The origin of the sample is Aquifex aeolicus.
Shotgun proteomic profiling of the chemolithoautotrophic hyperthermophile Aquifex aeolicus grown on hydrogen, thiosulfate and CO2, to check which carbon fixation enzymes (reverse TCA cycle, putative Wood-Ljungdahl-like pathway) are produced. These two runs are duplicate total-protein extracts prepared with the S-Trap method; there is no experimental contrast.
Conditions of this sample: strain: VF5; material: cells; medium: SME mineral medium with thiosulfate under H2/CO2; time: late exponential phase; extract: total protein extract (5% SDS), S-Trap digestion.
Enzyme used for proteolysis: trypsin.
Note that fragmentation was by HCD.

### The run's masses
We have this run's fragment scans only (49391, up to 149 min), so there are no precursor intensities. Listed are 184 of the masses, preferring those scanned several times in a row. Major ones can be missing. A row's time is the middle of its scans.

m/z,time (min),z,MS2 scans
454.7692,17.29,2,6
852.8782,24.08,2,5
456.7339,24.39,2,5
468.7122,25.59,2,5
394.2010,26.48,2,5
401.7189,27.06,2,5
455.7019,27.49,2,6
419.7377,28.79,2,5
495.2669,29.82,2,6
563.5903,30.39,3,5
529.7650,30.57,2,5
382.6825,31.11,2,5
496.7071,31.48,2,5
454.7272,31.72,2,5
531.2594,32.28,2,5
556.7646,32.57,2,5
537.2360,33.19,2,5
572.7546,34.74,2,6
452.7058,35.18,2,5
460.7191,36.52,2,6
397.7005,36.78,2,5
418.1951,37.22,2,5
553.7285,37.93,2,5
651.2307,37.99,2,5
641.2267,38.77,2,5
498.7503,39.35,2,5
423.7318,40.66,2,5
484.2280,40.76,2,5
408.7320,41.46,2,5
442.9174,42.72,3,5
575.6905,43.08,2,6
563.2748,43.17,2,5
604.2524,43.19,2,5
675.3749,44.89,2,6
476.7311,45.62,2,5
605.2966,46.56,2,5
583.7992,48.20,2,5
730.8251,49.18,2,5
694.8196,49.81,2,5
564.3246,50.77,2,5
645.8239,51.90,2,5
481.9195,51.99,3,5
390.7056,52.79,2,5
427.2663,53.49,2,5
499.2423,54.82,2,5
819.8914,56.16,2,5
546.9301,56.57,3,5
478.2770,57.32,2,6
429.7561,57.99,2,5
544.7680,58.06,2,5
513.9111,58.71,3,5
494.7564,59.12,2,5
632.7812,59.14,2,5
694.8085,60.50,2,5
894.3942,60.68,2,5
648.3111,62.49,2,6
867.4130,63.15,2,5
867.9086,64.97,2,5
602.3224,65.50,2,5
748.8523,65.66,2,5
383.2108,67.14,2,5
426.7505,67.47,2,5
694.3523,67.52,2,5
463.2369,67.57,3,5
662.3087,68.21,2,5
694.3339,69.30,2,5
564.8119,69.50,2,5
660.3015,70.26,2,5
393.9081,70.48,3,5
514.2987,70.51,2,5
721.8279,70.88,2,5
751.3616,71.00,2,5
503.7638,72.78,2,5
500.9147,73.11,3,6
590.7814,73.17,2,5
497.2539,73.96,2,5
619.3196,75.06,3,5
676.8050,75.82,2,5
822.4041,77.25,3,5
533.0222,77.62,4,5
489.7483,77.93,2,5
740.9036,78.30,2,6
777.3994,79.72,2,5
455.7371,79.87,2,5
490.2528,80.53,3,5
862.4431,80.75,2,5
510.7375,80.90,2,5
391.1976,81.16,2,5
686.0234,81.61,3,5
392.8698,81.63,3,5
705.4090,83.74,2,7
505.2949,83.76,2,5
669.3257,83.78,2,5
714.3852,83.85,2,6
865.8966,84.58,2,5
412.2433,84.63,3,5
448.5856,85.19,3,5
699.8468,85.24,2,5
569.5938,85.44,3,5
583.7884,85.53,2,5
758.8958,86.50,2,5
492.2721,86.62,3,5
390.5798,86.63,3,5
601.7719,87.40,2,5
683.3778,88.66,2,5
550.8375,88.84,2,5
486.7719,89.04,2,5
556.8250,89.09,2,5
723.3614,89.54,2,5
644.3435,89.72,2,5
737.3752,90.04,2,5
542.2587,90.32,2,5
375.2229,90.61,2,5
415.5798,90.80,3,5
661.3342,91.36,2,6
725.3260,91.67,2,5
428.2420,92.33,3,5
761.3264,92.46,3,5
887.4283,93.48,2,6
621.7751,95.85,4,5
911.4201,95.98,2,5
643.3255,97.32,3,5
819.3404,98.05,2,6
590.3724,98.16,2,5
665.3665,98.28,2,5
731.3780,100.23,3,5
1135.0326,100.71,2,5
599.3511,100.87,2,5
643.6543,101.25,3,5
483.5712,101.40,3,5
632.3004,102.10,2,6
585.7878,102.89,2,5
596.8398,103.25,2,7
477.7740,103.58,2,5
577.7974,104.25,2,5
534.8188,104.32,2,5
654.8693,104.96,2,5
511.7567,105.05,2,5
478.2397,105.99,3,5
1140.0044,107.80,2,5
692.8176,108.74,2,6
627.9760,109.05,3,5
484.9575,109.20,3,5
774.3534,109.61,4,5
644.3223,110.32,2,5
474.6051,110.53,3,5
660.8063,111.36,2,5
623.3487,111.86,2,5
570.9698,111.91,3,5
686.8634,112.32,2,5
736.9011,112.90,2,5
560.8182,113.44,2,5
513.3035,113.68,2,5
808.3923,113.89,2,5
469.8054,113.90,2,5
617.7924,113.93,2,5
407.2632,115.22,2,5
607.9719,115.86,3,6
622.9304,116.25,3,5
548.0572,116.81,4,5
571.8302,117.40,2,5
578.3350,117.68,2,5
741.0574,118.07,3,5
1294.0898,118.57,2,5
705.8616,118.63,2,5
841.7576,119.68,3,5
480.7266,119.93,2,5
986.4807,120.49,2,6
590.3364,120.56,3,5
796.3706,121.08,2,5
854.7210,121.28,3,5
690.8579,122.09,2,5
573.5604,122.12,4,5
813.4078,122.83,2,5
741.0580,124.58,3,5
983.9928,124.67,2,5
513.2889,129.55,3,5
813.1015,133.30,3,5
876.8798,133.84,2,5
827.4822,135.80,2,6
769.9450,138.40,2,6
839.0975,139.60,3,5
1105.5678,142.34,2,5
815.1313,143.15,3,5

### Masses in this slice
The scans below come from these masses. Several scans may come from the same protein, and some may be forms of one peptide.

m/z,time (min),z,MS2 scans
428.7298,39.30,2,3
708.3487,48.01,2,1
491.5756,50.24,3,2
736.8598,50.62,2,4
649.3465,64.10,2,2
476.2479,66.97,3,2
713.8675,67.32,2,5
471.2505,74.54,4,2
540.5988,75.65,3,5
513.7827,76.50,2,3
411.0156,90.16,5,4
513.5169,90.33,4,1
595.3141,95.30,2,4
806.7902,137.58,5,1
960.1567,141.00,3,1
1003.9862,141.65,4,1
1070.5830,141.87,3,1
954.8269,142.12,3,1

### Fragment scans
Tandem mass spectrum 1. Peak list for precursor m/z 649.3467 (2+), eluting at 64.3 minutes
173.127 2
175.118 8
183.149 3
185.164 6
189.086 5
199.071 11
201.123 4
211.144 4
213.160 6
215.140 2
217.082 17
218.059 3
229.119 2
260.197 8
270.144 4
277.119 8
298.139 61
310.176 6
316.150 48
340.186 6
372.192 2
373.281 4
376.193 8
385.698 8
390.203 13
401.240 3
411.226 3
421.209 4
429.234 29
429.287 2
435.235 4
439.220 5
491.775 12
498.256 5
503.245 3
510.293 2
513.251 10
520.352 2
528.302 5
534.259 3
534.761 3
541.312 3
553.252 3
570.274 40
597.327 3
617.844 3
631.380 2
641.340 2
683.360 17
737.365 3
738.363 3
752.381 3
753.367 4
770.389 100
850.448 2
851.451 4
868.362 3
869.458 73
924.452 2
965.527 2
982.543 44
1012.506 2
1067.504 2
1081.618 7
Ion assignments: internal TV-CO = 173.127; y1+ = 175.118; internal VL-CO = 185.164; a2+ = 189.086; b2-H2O+ = 199.071; internal TV = 201.123; internal VL = 213.160; b2+ = 217.082; b3-H2O+ = 298.139; b3+ = 316.150; y3+ = 376.193; y7++ = 385.698; a4+ = 401.240; b4-H2O+ = 411.226; b4+ = 429.234; y8++ = 435.235; y9++ = 491.775; b5-H2O+ = 510.293; y4+ = 513.251; b5+ = 528.302; y10++ = 541.312; y5-NH3+ = 553.252; y5+ = 570.274; b6-H2O+ = 597.327; y6+ = 683.360; y7-H2O+ = 752.381; y7-NH3+ = 753.367; y7+ = 770.389; y8-H2O+ = 851.451; y8+ = 869.458; y9+ = 982.543; y10+ = 1081.618
Leading candidate: DTVLVSIGHSNR, 99%

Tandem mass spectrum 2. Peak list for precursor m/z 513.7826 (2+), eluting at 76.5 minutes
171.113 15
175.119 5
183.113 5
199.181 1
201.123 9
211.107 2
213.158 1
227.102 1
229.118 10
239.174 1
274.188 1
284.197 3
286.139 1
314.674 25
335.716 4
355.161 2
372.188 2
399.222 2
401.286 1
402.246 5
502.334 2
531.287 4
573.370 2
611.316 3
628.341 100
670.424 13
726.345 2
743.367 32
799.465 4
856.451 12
Ion assignments: b2+ = 171.113; y1+ = 175.119; internal ID-CO = 201.123; internal PE = 227.102; internal ID = 229.118; y2+ = 274.188; b3+ = 284.197; y5++ = 314.674; internal PEQ = 355.161; y6++ = 372.188; b4+ = 399.222; y3+ = 402.246; y4+ = 531.287; y5-NH3+ = 611.316; y5+ = 628.341; y6-NH3+ = 726.345; y6+ = 743.367; y7+ = 856.451
Leading candidate: GLIDPEQVR, 99%

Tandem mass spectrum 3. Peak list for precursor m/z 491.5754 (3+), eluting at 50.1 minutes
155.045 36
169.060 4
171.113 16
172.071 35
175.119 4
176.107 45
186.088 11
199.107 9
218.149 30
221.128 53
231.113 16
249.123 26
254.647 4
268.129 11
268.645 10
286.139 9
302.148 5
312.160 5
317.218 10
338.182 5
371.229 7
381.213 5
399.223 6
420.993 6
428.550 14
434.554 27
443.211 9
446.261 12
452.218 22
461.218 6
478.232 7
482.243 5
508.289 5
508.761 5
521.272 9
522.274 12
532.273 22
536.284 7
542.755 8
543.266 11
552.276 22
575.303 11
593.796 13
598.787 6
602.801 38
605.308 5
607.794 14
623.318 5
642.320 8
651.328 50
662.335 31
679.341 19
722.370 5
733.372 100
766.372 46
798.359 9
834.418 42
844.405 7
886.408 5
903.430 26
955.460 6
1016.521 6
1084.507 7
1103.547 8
Ion assignments: b2-NH3+ = 155.045; b2+ = 172.071; y2+ = 218.149; internal PTS-H2O = 268.129; internal PTS = 286.139; internal SLH = 338.182; internal PTSL = 399.223; y12+++ = 434.554; y8-H2O++ = 443.211; y8++ = 452.218; y9++ = 508.761; y5+ = 532.273; internal PTSLH = 536.284; y10-H2O++ = 543.266; y10++ = 552.276; y11-H2O++ = 593.796; y11++ = 602.801; internal PTSLHS = 623.318; y12-H2O++ = 642.320; y12++ = 651.328; y6+ = 679.341; y7+ = 766.372; y8-NH3+ = 886.408; y8+ = 903.430; y9+ = 1016.521; y10+ = 1103.547
Leading candidate: GNPTSLHSFGQEAK, 99%

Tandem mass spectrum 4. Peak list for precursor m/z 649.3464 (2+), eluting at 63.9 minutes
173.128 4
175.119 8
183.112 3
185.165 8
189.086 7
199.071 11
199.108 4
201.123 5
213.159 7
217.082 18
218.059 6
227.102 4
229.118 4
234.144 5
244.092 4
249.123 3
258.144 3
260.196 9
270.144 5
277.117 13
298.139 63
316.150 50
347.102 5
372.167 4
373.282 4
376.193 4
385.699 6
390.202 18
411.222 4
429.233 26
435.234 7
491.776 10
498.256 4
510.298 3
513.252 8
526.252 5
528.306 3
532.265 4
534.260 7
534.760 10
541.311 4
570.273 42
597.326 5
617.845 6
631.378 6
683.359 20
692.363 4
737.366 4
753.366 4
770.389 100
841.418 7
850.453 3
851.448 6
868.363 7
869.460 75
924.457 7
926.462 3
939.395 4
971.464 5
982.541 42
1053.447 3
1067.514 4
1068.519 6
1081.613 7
The same precursor as scan 1 and at about the same time. Recurring here: scan 1's y7+, y7++, y8+, y8++, y9+, y9++, y10+ and y10++.
Ion assignments: internal TV-CO = 173.128; y1+ = 175.119; internal TV-H2O = 183.112; internal VL-CO = 185.165; a2+ = 189.086; b2-H2O+ = 199.071; internal TV = 201.123; internal VL = 213.159; b2+ = 217.082; internal SIG = 258.144; b3-H2O+ = 298.139; b3+ = 316.150; y3+ = 376.193; y7++ = 385.699; b4-H2O+ = 411.222; b4+ = 429.233; y8++ = 435.234; y9++ = 491.776; y4+ = 513.252; b5+ = 528.306; y10++ = 541.311; y5+ = 570.273; b6-H2O+ = 597.326; y6+ = 683.359; y7-NH3+ = 753.366; y7+ = 770.389; y8-H2O+ = 851.448; y8+ = 869.460; y9+ = 982.541; y10+ = 1081.613
Leading candidate: DTVLVSIGHSNR, 99%

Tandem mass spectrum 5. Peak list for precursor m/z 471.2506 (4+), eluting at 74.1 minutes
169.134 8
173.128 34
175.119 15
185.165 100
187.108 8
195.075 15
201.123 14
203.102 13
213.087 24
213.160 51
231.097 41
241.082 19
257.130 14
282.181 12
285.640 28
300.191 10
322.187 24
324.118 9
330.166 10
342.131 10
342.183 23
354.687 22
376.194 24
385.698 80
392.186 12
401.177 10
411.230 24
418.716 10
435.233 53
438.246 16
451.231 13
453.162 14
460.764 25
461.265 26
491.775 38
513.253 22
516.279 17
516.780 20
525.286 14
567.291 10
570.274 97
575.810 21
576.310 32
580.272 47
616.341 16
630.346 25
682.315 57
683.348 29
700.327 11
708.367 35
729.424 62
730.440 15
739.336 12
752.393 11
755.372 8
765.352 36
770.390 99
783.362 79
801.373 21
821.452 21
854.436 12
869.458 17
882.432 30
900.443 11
Against scan 1, this peptide measures about 584.29 Da heavier. Shared peaks include scan 1's y3+, y4+, y5+, y7+, y7++, y8+, y8++ and y9++. Shifted by that mass: scan 1's b2+ to 801.373 (b7+ here), b3+ to 900.443 (b8+ here).
Ion assignments: internal TV-CO = 173.128; y1+ = 175.119; internal VL-CO = 185.165; internal VS = 187.108; internal TV = 201.123; internal VL = 213.160; y4++ = 257.130; internal LVS-H2O = 282.181; y5++ = 285.640; internal LVS = 300.191; y6++ = 342.183; y3+ = 376.194; y7++ = 385.698; b7-H2O++ = 392.186; internal RED = 401.177; y8++ = 435.233; b4-H2O+ = 438.246; y9++ = 491.775; y4+ = 513.253; b5-H2O+ = 567.291; y5+ = 570.274; b6-H2O+ = 682.315; b6+ = 700.327; y7+ = 770.390; b7-H2O+ = 783.362; b7+ = 801.373; b16++ = 854.436; y8+ = 869.458; b8-H2O+ = 882.432; b8+ = 900.443
Leading candidate: EAVREDTVLVSIGHSNR, 99%
Probable co-eluting peptide: EETEVLKEEFR (3+), giving y2+ = 322.187; y3+ = 451.231; y4+ = 580.272; y5+ = 708.367; y6+ = 821.452

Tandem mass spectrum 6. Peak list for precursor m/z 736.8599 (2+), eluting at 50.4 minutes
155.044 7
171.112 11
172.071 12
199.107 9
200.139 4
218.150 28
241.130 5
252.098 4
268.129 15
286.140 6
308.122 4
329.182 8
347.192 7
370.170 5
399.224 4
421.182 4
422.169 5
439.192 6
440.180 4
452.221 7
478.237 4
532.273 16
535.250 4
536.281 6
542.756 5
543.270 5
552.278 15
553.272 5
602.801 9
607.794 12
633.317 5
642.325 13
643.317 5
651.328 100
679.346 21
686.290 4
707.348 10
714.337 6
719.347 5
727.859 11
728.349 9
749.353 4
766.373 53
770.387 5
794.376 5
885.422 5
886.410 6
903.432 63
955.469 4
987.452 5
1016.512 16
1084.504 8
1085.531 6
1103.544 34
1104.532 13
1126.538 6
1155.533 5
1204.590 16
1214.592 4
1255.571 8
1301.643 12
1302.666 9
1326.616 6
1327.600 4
The same neutral mass as scan 3, at another charge and at about the same time. The peaks in common include scan 3's y7+, y8+, y8++, y9+, y10+, y10++, y11++ and y12++.
Ion assignments: b2-NH3+ = 155.044; internal PT-CO = 171.112; b2+ = 172.071; internal PT = 199.107; y2-H2O+ = 200.139; y2+ = 218.150; a3+ = 241.130; b3-NH3+ = 252.098; internal PTS-H2O = 268.129; internal PTS = 286.140; y3-H2O+ = 329.182; y3+ = 347.192; b4+ = 370.170; internal PTSL = 399.224; b5-H2O+ = 439.192; b5-NH3+ = 440.180; y8++ = 452.221; y5+ = 532.273; internal PTSLH = 536.281; y10-H2O++ = 543.270; y10++ = 552.278; y11++ = 602.801; y12-H2O++ = 642.325; y12++ = 651.328; y6+ = 679.346; b7+ = 707.348; parent-H2O++ = 727.859; parent-NH3++ = 728.349; y7-NH3+ = 749.353; y7+ = 766.373; b8+ = 794.376; y8-H2O+ = 885.422; y8-NH3+ = 886.410; y8+ = 903.432; y9+ = 1016.512; y10-H2O+ = 1085.531; y10+ = 1103.544; b11+ = 1126.538; y11+ = 1204.590; b12+ = 1255.571; y12+ = 1301.643; b13+ = 1326.616
Leading candidate: GNPTSLHSFGQEAK, 99%

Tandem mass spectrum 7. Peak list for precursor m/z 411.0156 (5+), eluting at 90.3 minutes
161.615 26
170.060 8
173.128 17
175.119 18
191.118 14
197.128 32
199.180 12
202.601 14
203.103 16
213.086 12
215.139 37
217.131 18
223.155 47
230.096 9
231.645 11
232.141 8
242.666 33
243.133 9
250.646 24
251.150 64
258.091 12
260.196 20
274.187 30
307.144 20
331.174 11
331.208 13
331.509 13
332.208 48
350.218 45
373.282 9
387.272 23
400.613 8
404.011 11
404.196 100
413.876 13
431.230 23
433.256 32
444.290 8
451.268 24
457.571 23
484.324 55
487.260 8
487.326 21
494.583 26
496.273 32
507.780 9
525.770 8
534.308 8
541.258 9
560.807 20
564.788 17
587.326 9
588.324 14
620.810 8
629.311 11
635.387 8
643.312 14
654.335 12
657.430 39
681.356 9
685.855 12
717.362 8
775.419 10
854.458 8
Ion assignments: y3++ = 202.601; internal TT = 203.103; internal EI-CO = 215.139; b4-H2O++ = 217.131; a2+ = 223.155; internal PC[Carbamidomethyl]-CO = 230.096; internal EI = 243.133; b2+ = 251.150; internal PC[Carbamidomethyl] = 258.091; y2+ = 307.144; y8+++ = 331.174; y8+++ iso1 = 331.509; b3-H2O+ = 332.208; b3+ = 350.218; y3+ = 404.196; b4-H2O+ = 433.256; b4+ = 451.268; y11+++ = 457.571; y8-H2O++ = 487.260; b5-H2O+ = 534.308; y4+ = 541.258; y9++ = 564.788; y10++ = 629.311; y5+ = 654.335; b6+ = 681.356; y11++ = 685.855; y7+ = 854.458
Leading candidate: HIVTTEIEHHSILHPC[Carbamidomethyl]K, 99%

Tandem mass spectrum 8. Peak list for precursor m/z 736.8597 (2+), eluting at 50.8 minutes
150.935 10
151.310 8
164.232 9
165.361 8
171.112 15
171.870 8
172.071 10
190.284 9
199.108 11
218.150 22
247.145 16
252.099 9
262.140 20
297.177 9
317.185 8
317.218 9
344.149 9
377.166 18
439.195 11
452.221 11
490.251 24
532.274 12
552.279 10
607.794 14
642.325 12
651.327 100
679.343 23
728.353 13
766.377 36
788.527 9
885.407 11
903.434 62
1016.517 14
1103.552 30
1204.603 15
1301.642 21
Same precursor as scan 6 and at about the same time. The peaks in common include that scan's y8+, y8++, y9+, y10+, y10++, y11+, y12+ and y12++.
Ion assignments: internal PT-CO = 171.112; b2+ = 172.071; internal PT = 199.108; y2+ = 218.150; b3-NH3+ = 252.099; b5-H2O+ = 439.195; y8++ = 452.221; y5+ = 532.274; y10++ = 552.279; y12-H2O++ = 642.325; y12++ = 651.327; y6+ = 679.343; parent-NH3++ = 728.353; y7+ = 766.377; y8+ = 903.434; y9+ = 1016.517; y10+ = 1103.552; y11+ = 1204.603; y12+ = 1301.642
Leading candidate: GNPTSLHSFGQEAK, 99%

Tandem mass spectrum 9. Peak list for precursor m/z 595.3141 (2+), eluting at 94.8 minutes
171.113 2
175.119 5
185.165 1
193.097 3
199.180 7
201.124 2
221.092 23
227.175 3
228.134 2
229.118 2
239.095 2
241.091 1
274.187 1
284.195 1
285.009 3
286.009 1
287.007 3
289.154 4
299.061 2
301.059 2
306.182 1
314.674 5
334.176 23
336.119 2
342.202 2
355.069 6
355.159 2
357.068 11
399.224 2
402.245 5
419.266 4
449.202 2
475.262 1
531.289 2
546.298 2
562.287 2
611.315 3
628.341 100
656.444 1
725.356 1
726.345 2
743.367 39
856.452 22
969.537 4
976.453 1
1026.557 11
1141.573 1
Relative to scan 2, the neutral mass is about 163.06 Da heavier. Recurring here: scan 2's y1+, y2+, y3+, y4+, y5+, y5++, y6+ and y7+. Shifted by that mass: that scan's b2+ to 334.176 (b3+ here), b4+ to 562.287 (b5+ here).
Ion assignments: internal GL = 171.113; y1+ = 175.119; a2+ = 193.097; internal LI-CO = 199.180; internal ID-CO = 201.124; b2+ = 221.092; internal LI = 227.175; internal QV = 228.134; internal ID = 229.118; y2+ = 274.187; internal GLI = 284.195; a3+ = 306.182; y5++ = 314.674; b3+ = 334.176; internal LID = 342.202; internal PEQ = 355.159; internal GLID = 399.224; y3+ = 402.245; y4+ = 531.289; b5+ = 562.287; y5-NH3+ = 611.315; y5+ = 628.341; y6-H2O+ = 725.356; y6-NH3+ = 726.345; y6+ = 743.367; y7+ = 856.452; y8+ = 969.537; y9+ = 1026.557
Leading candidate: YGLIDPEQVR, 99%

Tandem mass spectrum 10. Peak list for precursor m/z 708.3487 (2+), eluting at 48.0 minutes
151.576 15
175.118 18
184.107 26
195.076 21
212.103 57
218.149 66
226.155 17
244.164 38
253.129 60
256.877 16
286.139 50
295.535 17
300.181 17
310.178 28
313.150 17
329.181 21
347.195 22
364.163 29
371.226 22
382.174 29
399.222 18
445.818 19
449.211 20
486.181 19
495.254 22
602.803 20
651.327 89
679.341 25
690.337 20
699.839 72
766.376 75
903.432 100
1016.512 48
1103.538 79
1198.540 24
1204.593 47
Relative to scan 3, the neutral mass is about 57.02 Da lighter. Recurring here: scan 3's y2+, y6+, y7+, y8+, y9+, y10+, y11++ and y12++.
Ion assignments: a2+ = 184.107; b2-NH3+ = 195.076; b2+ = 212.103; y2+ = 218.149; internal PTS = 286.139; b3+ = 313.150; y3-H2O+ = 329.181; y3+ = 347.195; b4-H2O+ = 382.174; internal PTSL = 399.222; b5-H2O+ = 495.254; y11++ = 602.803; y12++ = 651.327; y6+ = 679.341; parent-NH3++ = 699.839; y7+ = 766.376; y8+ = 903.432; y9+ = 1016.512; y10+ = 1103.538; b11+ = 1198.540; y11+ = 1204.593
Leading candidate: NPTSLHSFGQEAK, 99%

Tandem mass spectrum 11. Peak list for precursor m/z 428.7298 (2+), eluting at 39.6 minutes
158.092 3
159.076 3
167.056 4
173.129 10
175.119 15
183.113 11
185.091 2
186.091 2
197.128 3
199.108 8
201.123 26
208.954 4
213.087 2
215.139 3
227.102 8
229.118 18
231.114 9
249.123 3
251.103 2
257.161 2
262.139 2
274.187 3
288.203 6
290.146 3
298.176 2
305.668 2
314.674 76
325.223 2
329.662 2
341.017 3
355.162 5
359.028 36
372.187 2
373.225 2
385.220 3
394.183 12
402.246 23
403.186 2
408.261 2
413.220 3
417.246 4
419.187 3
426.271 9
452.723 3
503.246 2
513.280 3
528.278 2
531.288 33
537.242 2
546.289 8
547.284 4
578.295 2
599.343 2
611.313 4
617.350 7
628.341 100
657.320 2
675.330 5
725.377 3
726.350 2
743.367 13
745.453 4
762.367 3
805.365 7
Relative to scan 2, this peptide measures about 170.11 Da lighter. The peaks in common include scan 2's y1+, y2+, y3+, y4+, y5+, y5++, y6+ and y6++. Shifted by that mass: that scan's b4+ to 229.118 (b2+ here).
Ion assignments: y1-NH3+ = 158.092; y1+ = 175.119; internal DP-CO = 185.091; internal PE-CO = 199.108; a2+ = 201.123; internal DP = 213.087; internal PE = 227.102; b2+ = 229.118; y2-NH3+ = 257.161; y2+ = 274.187; a3+ = 298.176; y5-H2O++ = 305.668; y5++ = 314.674; internal PEQ = 355.162; y6++ = 372.187; y3-NH3+ = 385.220; y3+ = 402.246; y4-H2O+ = 513.280; y4+ = 531.288; y5-NH3+ = 611.313; y5+ = 628.341; y6+ = 743.367
Leading candidate: IDPEQVR, 99%

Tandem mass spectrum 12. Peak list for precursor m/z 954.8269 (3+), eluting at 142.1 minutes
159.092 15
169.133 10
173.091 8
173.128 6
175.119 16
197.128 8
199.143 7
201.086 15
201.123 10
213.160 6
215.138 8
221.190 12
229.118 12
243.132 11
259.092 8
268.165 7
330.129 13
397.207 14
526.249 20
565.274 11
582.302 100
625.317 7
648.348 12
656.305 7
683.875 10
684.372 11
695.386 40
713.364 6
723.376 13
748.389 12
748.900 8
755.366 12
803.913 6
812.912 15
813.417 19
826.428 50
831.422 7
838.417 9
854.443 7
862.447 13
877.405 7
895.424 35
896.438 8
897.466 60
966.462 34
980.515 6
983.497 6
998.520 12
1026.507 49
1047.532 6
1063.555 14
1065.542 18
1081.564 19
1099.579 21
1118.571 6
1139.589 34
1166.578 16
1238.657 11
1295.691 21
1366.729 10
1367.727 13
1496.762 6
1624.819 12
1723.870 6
Ion assignments: internal PV-CO = 169.133; internal AT = 173.091; y1+ = 175.119; internal PV = 197.128; b2+ = 199.143; internal AE = 201.086; internal EV-CO = 201.123; internal VL = 213.160; internal EV = 229.118; y3++ = 243.132; internal EE = 259.092; internal PVA = 268.165; internal AEE = 330.129; internal PVAE = 397.207; internal PVAEE = 526.249; y4-NH3+ = 565.274; y4+ = 582.302; internal PVAEEV = 625.317; b12++ = 648.348; b13++ = 683.875; b13++ iso1 = 684.372; y5+ = 695.386; b6+ = 713.364; b14++ = 748.389; b15-H2O++ = 803.913; b15++ = 812.912; b15++ iso1 = 813.417; y6+ = 826.428; b16++ = 862.447; b8+ = 897.466; b9-H2O+ = 980.515; b18++ = 983.497; b9+ = 998.520; y8+ = 1026.507; b10-H2O+ = 1081.564; b10+ = 1099.579; y9+ = 1139.589; y10+ = 1238.657; b12+ = 1295.691; b13+ = 1366.729; y11+ = 1367.727; y12+ = 1496.762; b15+ = 1624.819; b16+ = 1723.870
Leading candidate: VVYVDHIATTPVAEEVLEAMLPYFR, 99%

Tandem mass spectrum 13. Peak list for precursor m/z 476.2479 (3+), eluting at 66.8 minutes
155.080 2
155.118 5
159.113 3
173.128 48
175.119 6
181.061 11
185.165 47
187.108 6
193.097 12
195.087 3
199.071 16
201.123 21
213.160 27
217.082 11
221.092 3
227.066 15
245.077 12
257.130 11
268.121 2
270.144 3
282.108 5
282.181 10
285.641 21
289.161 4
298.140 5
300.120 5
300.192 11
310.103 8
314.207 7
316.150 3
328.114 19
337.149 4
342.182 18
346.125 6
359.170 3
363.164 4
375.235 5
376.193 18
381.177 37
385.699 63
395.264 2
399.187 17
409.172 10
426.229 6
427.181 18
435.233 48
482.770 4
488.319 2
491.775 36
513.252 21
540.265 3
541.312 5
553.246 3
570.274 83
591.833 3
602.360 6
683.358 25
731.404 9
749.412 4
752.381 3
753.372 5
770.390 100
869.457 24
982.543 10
Against scan 1, the neutral mass is about 129.04 Da heavier. Recurring here: that scan's y6+, y7+, y7++, y8+, y8++, y9+, y9++ and y10++. Shifted by that mass: scan 1's b2+ to 346.125 (b3+ here).
Ion assignments: internal VS-CO = 159.113; internal TV-CO = 173.128; y1+ = 175.119; internal VL-CO = 185.165; internal VS = 187.108; internal GH = 195.087; internal TV = 201.123; internal VL = 213.160; a2+ = 217.082; b2-H2O+ = 227.066; b2+ = 245.077; y4++ = 257.130; internal LVS-H2O = 282.181; y5++ = 285.641; y2+ = 289.161; internal DTV-H2O = 298.140; internal LVS = 300.192; internal TVL = 314.207; internal DTV = 316.150; b3-H2O+ = 328.114; y6++ = 342.182; b3+ = 346.125; y3-NH3+ = 359.170; y3+ = 376.193; y7++ = 385.699; y8-H2O++ = 426.229; b4-H2O+ = 427.181; y8++ = 435.233; y9-H2O++ = 482.770; y9++ = 491.775; y4+ = 513.252; b5-H2O+ = 540.265; y10++ = 541.312; y5-NH3+ = 553.246; y5+ = 570.274; y11++ = 591.833; y6+ = 683.358; y7-H2O+ = 752.381; y7+ = 770.390; y8+ = 869.457; y9+ = 982.543
Leading candidate: EDTVLVSIGHSNR, 99%

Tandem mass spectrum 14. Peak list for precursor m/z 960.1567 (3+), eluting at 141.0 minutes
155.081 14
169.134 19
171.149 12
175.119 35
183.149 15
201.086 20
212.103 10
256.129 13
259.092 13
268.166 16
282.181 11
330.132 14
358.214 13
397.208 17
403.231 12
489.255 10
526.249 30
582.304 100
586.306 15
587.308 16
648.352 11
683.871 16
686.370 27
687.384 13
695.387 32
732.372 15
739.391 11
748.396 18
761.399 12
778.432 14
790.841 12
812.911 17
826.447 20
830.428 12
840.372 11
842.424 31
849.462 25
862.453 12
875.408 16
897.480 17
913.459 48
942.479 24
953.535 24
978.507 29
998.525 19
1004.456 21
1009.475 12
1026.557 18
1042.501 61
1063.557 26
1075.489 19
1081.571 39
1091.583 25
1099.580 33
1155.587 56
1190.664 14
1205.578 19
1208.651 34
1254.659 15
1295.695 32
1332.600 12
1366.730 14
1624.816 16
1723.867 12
Against scan 12, this peptide measures about 15.99 Da heavier. The peaks in common include scan 12's b14++, b15+, b15++, b16+, b16++, y1+, y4+ and y5+. Shifted by that mass: that scan's y6+ to 842.424, y8+ to 1042.501, y9+ to 1155.587, y10+ to 1254.659.
Ion assignments: a2+ = 171.149; y1+ = 175.119; internal AE = 201.086; internal EE = 259.092; internal PVA = 268.166; internal AEE = 330.132; internal PVAE = 397.208; internal PVAEE = 526.249; y4+ = 582.304; b12++ = 648.352; b13++ = 683.871; y5+ = 695.387; b14-H2O++ = 739.391; b14++ = 748.396; b15++ = 812.911; b7+ = 826.447; y6+ = 842.424; y7-CH4SO+ = 849.462; b16++ = 862.453; b8+ = 897.480; y7+ = 913.459; y8-CH4SO+ = 978.507; b9+ = 998.525; y8+ = 1042.501; b10-H2O+ = 1081.571; y9-CH4SO+ = 1091.583; b10+ = 1099.580; y9+ = 1155.587; y10-CH4SO+ = 1190.664; y10+ = 1254.659; b12+ = 1295.695; b13+ = 1366.730; b15+ = 1624.816; b16+ = 1723.867
Leading candidate: VVYVDHIATTPVAEEVLEAM[Oxidation]LPYFR, 99%
Probable co-eluting peptide: IIYSALEVASVGLTEEQAEDEDIEVR (3+), giving y3+ = 403.231; y7+ = 875.408; y8+ = 1004.456; y9+ = 1075.489

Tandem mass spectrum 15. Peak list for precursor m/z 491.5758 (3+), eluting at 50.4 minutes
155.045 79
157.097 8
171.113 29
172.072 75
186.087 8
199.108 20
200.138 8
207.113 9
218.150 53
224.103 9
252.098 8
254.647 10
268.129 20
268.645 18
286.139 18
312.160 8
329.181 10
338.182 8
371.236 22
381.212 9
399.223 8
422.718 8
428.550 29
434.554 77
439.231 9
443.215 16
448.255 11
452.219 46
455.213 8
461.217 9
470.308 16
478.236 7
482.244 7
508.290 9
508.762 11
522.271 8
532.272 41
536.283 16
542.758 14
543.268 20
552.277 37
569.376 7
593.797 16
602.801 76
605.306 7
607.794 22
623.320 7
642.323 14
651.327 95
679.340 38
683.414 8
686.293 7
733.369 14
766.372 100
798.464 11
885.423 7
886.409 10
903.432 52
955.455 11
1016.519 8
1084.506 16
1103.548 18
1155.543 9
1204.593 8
The same neutral mass as scan 6, at another charge and at about the same time. Shared peaks include that scan's y8+, y8++, y9+, y10+, y10++, y11+, y11++ and y12++.
Ion assignments: b2-NH3+ = 155.045; internal PT-CO = 171.113; b2+ = 172.072; internal GQ = 186.087; internal PT = 199.108; y2-H2O+ = 200.138; y2+ = 218.150; b3-NH3+ = 252.098; internal PTS-H2O = 268.129; internal PTS = 286.139; y3-H2O+ = 329.181; internal SLH = 338.182; internal PTSL = 399.223; y12+++ = 434.554; internal TSLH = 439.231; y8-H2O++ = 443.215; y8++ = 452.219; y9++ = 508.762; y5+ = 532.272; internal PTSLH = 536.283; y10-H2O++ = 543.268; y10++ = 552.277; y11-H2O++ = 593.797; y11++ = 602.801; y12-H2O++ = 642.323; y12++ = 651.327; y6+ = 679.340; y7+ = 766.372; y8-H2O+ = 885.423; y8-NH3+ = 886.409; y8+ = 903.432; y9+ = 1016.519; y10+ = 1103.548; y11+ = 1204.593
Leading candidate: GNPTSLHSFGQEAK, 99%

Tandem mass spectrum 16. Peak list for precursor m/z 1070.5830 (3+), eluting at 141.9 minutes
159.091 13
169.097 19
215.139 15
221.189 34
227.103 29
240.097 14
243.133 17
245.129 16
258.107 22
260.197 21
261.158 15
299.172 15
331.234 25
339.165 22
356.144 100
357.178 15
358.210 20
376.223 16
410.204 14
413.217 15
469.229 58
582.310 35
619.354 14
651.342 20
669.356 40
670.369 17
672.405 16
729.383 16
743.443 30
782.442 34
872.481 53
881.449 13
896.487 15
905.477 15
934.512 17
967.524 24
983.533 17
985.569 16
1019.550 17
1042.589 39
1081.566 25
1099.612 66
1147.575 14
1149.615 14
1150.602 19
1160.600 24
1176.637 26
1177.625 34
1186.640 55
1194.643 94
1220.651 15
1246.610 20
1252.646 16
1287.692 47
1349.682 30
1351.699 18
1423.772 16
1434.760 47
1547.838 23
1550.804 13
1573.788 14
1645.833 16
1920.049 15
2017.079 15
Ion assignments: internal EI-CO = 215.139; internal PE = 227.103; b2-H2O+ = 240.097; internal EI = 243.133; b2+ = 258.107; y2+ = 260.197; internal IF = 261.158; internal QVA = 299.172; y3+ = 331.234; b3-H2O+ = 339.165; internal PEE = 356.144; b3+ = 357.178; b4-H2O+ = 410.204; internal INAN = 413.217; internal IPEE = 469.229; internal PEEII = 582.310; b6-H2O+ = 651.342; b6+ = 669.356; y6+ = 672.405; internal PEEIIF = 729.383; y7+ = 743.443; b7+ = 782.442; y8+ = 872.481; b8+ = 896.487; b9+ = 967.524; y9+ = 985.569; y10+ = 1042.589; b10+ = 1081.566; y11+ = 1099.612; b11-H2O+ = 1176.637; b11-NH3+ = 1177.625; y12+ = 1186.640; b11+ = 1194.643; y13+ = 1287.692; y14+ = 1434.760; y15+ = 1547.838; b15-NH3+ = 1645.833
Leading candidate: EQVAQLINANIPEEIIFTSGGIEANNLAIK, 90%

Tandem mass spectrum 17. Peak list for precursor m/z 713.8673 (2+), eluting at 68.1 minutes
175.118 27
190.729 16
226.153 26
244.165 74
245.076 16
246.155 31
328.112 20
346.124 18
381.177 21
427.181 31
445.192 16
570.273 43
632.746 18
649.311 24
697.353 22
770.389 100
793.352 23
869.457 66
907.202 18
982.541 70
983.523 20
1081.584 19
Same neutral mass as scan 13, in a different charge state. Recurring here: that scan's b2+, b3+, y1+, y5+, y7+, y8+ and y9+.
Ion assignments: y1+ = 175.118; b2+ = 245.076; b3-H2O+ = 328.112; b3+ = 346.124; b4-H2O+ = 427.181; b4+ = 445.192; y5+ = 570.273; y7+ = 770.389; y8+ = 869.457; y9+ = 982.541
Leading candidate: EDTVLVSIGHSNR, 99%

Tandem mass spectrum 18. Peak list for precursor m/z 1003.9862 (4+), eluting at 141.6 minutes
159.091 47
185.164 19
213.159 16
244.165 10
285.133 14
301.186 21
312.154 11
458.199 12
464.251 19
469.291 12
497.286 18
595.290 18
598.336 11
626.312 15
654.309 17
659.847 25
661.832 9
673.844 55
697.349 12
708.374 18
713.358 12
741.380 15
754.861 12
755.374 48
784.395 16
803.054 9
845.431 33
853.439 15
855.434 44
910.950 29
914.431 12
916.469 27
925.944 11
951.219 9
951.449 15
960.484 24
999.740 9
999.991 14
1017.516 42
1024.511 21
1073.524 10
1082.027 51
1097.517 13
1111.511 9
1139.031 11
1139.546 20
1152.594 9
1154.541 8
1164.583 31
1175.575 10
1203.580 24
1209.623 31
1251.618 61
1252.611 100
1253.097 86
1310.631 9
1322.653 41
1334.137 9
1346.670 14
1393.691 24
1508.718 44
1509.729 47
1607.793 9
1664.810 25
Ion assignments: immonium W = 159.091; a2+ = 185.164; b2+ = 213.159; y2+ = 244.165; internal FH = 285.133; y3+ = 301.186; internal PVD = 312.154; internal DWGV = 458.199; y4+ = 464.251; a4+ = 469.291; b4+ = 497.286; y5+ = 595.290; b5+ = 598.336; y11++ = 626.312; internal PVDVQD = 654.309; y12++ = 661.832; b13++ = 673.844; y13++ = 697.349; y6+ = 708.374; b6+ = 713.358; y14++ = 754.861; b14++ = 755.374; b7+ = 784.395; y22+++ = 803.054; y7+ = 845.431; b16++ = 853.439; b8+ = 855.434; b17++ = 910.950; y8+ = 916.469; y17++ = 925.944; b18++ = 960.484; parent-NH3++++ = 999.740; parent-NH3++++ iso1 = 999.991; y9+ = 1017.516; b19++ = 1024.511; b20-NH3++ = 1073.524; b20++ = 1082.027; b11+ = 1152.594; y21++ = 1154.541; y10+ = 1164.583; b22++ = 1203.580; b12+ = 1209.623; y11+ = 1251.618; b24++ = 1310.631; y12+ = 1322.653; y24++ = 1334.137; b13+ = 1346.670; y13+ = 1393.691; y14+ = 1508.718; y14+ iso1 = 1509.729; y15+ = 1607.793; y16+ = 1664.810
Leading candidate: VIFHTDAAPSLGHYPVDVQDWGVDAASFTAHLMYGPK, 99%

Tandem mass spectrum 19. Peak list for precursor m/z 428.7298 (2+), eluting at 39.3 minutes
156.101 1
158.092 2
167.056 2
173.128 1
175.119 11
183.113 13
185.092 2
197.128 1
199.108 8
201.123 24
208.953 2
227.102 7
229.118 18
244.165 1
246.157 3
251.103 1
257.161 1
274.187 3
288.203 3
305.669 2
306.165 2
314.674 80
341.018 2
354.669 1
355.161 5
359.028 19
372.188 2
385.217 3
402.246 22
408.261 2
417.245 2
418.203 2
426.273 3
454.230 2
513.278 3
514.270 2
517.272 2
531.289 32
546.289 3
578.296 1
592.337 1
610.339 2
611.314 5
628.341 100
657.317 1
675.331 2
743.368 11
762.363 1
The same precursor as scan 11 and at about the same time. Recurring here: scan 11's y1+, y2+, y3+, y4+, y5+, y5++, y6+ and y6++.
Ion assignments: y1-NH3+ = 158.092; y1+ = 175.119; internal PE-CO = 199.108; a2+ = 201.123; internal PE = 227.102; b2+ = 229.118; y2-NH3+ = 257.161; y2+ = 274.187; y5-H2O++ = 305.669; y5-NH3++ = 306.165; y5++ = 314.674; internal PEQ = 355.161; y6++ = 372.188; y3-NH3+ = 385.217; y3+ = 402.246; internal PEQV = 454.230; y4-H2O+ = 513.278; y4+ = 531.289; y5-NH3+ = 611.314; y5+ = 628.341; y6+ = 743.368
Leading candidate: IDPEQVR, 99%

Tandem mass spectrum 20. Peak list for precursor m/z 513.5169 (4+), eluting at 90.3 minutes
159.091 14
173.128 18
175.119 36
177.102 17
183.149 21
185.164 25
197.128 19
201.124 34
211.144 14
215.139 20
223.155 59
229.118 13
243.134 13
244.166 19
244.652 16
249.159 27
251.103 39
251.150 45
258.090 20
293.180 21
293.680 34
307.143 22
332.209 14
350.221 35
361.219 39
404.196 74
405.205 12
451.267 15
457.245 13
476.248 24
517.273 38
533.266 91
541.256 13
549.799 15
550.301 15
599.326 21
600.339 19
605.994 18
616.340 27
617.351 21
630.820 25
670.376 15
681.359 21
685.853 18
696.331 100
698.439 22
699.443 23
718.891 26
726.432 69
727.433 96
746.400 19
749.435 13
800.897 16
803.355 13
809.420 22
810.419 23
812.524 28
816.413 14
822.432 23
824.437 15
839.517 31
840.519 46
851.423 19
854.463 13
The same neutral mass as scan 7, in a different charge state and at about the same time. Shared peaks include that scan's b3+, b4+, b6+, y2+, y3+, y4+, y7+ and y11++.
Ion assignments: a2+ = 223.155; b2+ = 251.150; y2+ = 307.143; b3-H2O+ = 332.209; b3+ = 350.221; y3+ = 404.196; b4+ = 451.267; y4+ = 541.256; b6+ = 681.359; y11++ = 685.853; y13++ = 800.897; b14++ = 824.437; y14++ = 851.423; y7+ = 854.463
Leading candidate: HIVTTEIEHHSILHPC[Carbamidomethyl]K, 99%

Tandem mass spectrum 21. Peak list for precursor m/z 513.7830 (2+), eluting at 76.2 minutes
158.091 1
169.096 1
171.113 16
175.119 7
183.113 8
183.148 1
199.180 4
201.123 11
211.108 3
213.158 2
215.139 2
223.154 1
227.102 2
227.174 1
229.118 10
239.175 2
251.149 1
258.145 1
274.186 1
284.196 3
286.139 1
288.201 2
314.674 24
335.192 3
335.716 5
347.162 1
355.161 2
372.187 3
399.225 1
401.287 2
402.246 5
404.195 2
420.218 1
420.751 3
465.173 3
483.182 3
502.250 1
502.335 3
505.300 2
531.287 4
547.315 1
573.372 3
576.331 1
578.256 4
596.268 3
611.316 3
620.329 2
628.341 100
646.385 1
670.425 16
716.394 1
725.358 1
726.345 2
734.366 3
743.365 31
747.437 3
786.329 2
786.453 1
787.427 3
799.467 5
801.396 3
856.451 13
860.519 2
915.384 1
The same precursor as scan 2 and at about the same time. Shared peaks include scan 2's y2+, y3+, y4+, y5+, y5++, y6+, y6++ and y7+.
Ion assignments: y1-NH3+ = 158.091; b2+ = 171.113; y1+ = 175.119; internal LI-CO = 199.180; internal ID-CO = 201.123; internal PE = 227.102; internal LI = 227.174; internal ID = 229.118; y2+ = 274.186; b3+ = 284.196; y5++ = 314.674; internal PEQ = 355.161; y6++ = 372.187; b4+ = 399.225; y3+ = 402.246; y7-NH3++ = 420.218; y4+ = 531.287; y5-NH3+ = 611.316; y5+ = 628.341; y6-H2O+ = 725.358; y6-NH3+ = 726.345; y6+ = 743.365; y7+ = 856.451
Leading candidate: GLIDPEQVR, 99%

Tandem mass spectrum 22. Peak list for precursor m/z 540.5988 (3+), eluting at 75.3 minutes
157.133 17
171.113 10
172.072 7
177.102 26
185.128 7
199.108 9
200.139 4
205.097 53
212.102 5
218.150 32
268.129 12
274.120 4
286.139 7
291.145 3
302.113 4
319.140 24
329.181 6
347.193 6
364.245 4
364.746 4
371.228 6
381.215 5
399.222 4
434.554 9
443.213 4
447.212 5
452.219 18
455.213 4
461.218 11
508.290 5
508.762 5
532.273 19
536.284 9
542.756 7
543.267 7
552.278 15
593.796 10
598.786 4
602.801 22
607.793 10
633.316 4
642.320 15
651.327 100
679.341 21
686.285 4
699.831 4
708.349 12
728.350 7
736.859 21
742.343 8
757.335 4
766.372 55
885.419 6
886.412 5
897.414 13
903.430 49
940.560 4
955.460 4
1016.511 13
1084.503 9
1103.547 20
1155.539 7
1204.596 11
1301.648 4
Relative to scan 15, this peptide measures about 147.07 Da heavier. Recurring here: scan 15's y9+, y9++, y10+, y10++, y11+, y11++, y12++ and y12+++. Moved by the same mass: that scan's b2+ to 319.140 (b3+ here).
Ion assignments: internal PT-CO = 171.113; internal GN = 172.072; a2+ = 177.102; internal PT = 199.108; y2-H2O+ = 200.139; b2+ = 205.097; internal NP = 212.102; y2+ = 218.150; internal PTS-H2O = 268.129; internal PTS = 286.139; a3+ = 291.145; b3-NH3+ = 302.113; b3+ = 319.140; y3-H2O+ = 329.181; y3+ = 347.193; internal PTSL = 399.222; y12+++ = 434.554; y8-H2O++ = 443.213; y8++ = 452.219; y9++ = 508.762; y5+ = 532.273; internal PTSLH = 536.284; y10-H2O++ = 543.267; y10++ = 552.278; y11-H2O++ = 593.796; y11++ = 602.801; y12-H2O++ = 642.320; y12++ = 651.327; y6+ = 679.341; y13-NH3++ = 699.831; y13++ = 708.349; y14++ = 736.859; y7+ = 766.372; y8-H2O+ = 885.419; y8-NH3+ = 886.412; y8+ = 903.430; y9+ = 1016.511; y10+ = 1103.547; y11+ = 1204.596; y12+ = 1301.648
Leading candidate: FGNPTSLHSFGQEAK, 99%

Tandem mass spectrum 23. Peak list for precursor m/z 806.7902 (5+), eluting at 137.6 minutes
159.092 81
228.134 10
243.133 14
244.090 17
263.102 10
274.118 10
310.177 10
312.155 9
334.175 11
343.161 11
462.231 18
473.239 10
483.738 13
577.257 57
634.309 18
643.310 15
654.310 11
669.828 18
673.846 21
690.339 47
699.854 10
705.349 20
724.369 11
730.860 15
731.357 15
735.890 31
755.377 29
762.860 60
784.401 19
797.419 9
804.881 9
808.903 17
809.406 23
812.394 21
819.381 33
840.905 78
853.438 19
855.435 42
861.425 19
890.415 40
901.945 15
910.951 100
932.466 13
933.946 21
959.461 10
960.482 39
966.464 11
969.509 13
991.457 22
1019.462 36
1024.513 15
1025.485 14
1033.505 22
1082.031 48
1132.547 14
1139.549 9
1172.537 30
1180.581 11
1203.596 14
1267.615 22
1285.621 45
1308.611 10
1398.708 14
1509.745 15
Ion assignments: immonium W = 159.092; internal VQ = 228.134; internal QD = 244.090; internal PVD = 312.155; internal DVQ = 343.161; y11++ = 634.309; internal PVDVQD = 654.310; y12++ = 669.828; b13++ = 673.846; y13++ = 705.349; y6+ = 724.369; y14-CH4SO++ = 730.860; y14-CH4SO++ iso1 = 731.357; b14++ = 755.377; y14++ = 762.860; b7+ = 784.401; y16-CH4SO++ = 808.903; y16-CH4SO++ iso1 = 809.406; y15++ = 812.394; y16++ = 840.905; b16++ = 853.438; b8+ = 855.435; y7+ = 861.425; b17-H2O++ = 901.945; b17++ = 910.951; y8+ = 932.466; y17++ = 933.946; y18-CH4SO++ = 959.461; b18++ = 960.482; y9-CH4SO+ = 969.509; y18++ = 991.457; b19++ = 1024.513; y9+ = 1033.505; b20++ = 1082.031; y10+ = 1180.581; y11+ = 1267.615; b14+ = 1509.745
Leading candidate: VIFHTDAAPSLGHYPVDVQDWGVDAASFTAHLM[Oxidation]YGPK at M+1, 99%

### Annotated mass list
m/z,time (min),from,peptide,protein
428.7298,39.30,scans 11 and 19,IDPEQVR,nifS2
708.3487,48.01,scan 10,NPTSLHSFGQEAK,nifS2
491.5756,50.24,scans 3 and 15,GNPTSLHSFGQEAK,nifS2
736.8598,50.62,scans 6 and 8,GNPTSLHSFGQEAK,nifS2
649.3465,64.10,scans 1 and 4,DTVLVSIGHSNR,nifS2
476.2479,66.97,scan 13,EDTVLVSIGHSNR,nifS2
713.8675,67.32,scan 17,EDTVLVSIGHSNR,nifS2
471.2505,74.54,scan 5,EAVREDTVLVSIGHSNR,nifS2
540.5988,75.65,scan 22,FGNPTSLHSFGQEAK,nifS2
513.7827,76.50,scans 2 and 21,GLIDPEQVR,nifS2
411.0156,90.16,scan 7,HIVTTEIEHHSILHPC[Carbamidomethyl]K,nifS2
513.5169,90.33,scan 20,HIVTTEIEHHSILHPC[Carbamidomethyl]K,nifS2
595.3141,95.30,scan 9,YGLIDPEQVR,nifS2
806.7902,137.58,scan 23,VIFHTDAAPSLGHYPVDVQDWGVDAASFTAHLM[Oxidation]YGPK at M+1,nifS2
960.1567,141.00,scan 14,VVYVDHIATTPVAEEVLEAM[Oxidation]LPYFR,nifS2
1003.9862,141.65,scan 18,VIFHTDAAPSLGHYPVDVQDWGVDAASFTAHLMYGPK,nifS2
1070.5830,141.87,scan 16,EQVAQLINANIPEEIIFTSGGIEANNLAIK,nifS2
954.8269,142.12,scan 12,VVYVDHIATTPVAEEVLEAMLPYFR,nifS2

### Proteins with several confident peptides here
- Scans 1, 2, 3, 4, 5, 6, 7, 8, 9, 10, 11, 12, 13, 14, 15, 16, 17, 18, 19, 20, 21, 22 and 23: 13 peptides of cysteine desulfurase (nifS2, O66947). These scans cover residues 10-34, 37-51, 59-88, 100-116, 133-159 and 181-217 of its 406 residues.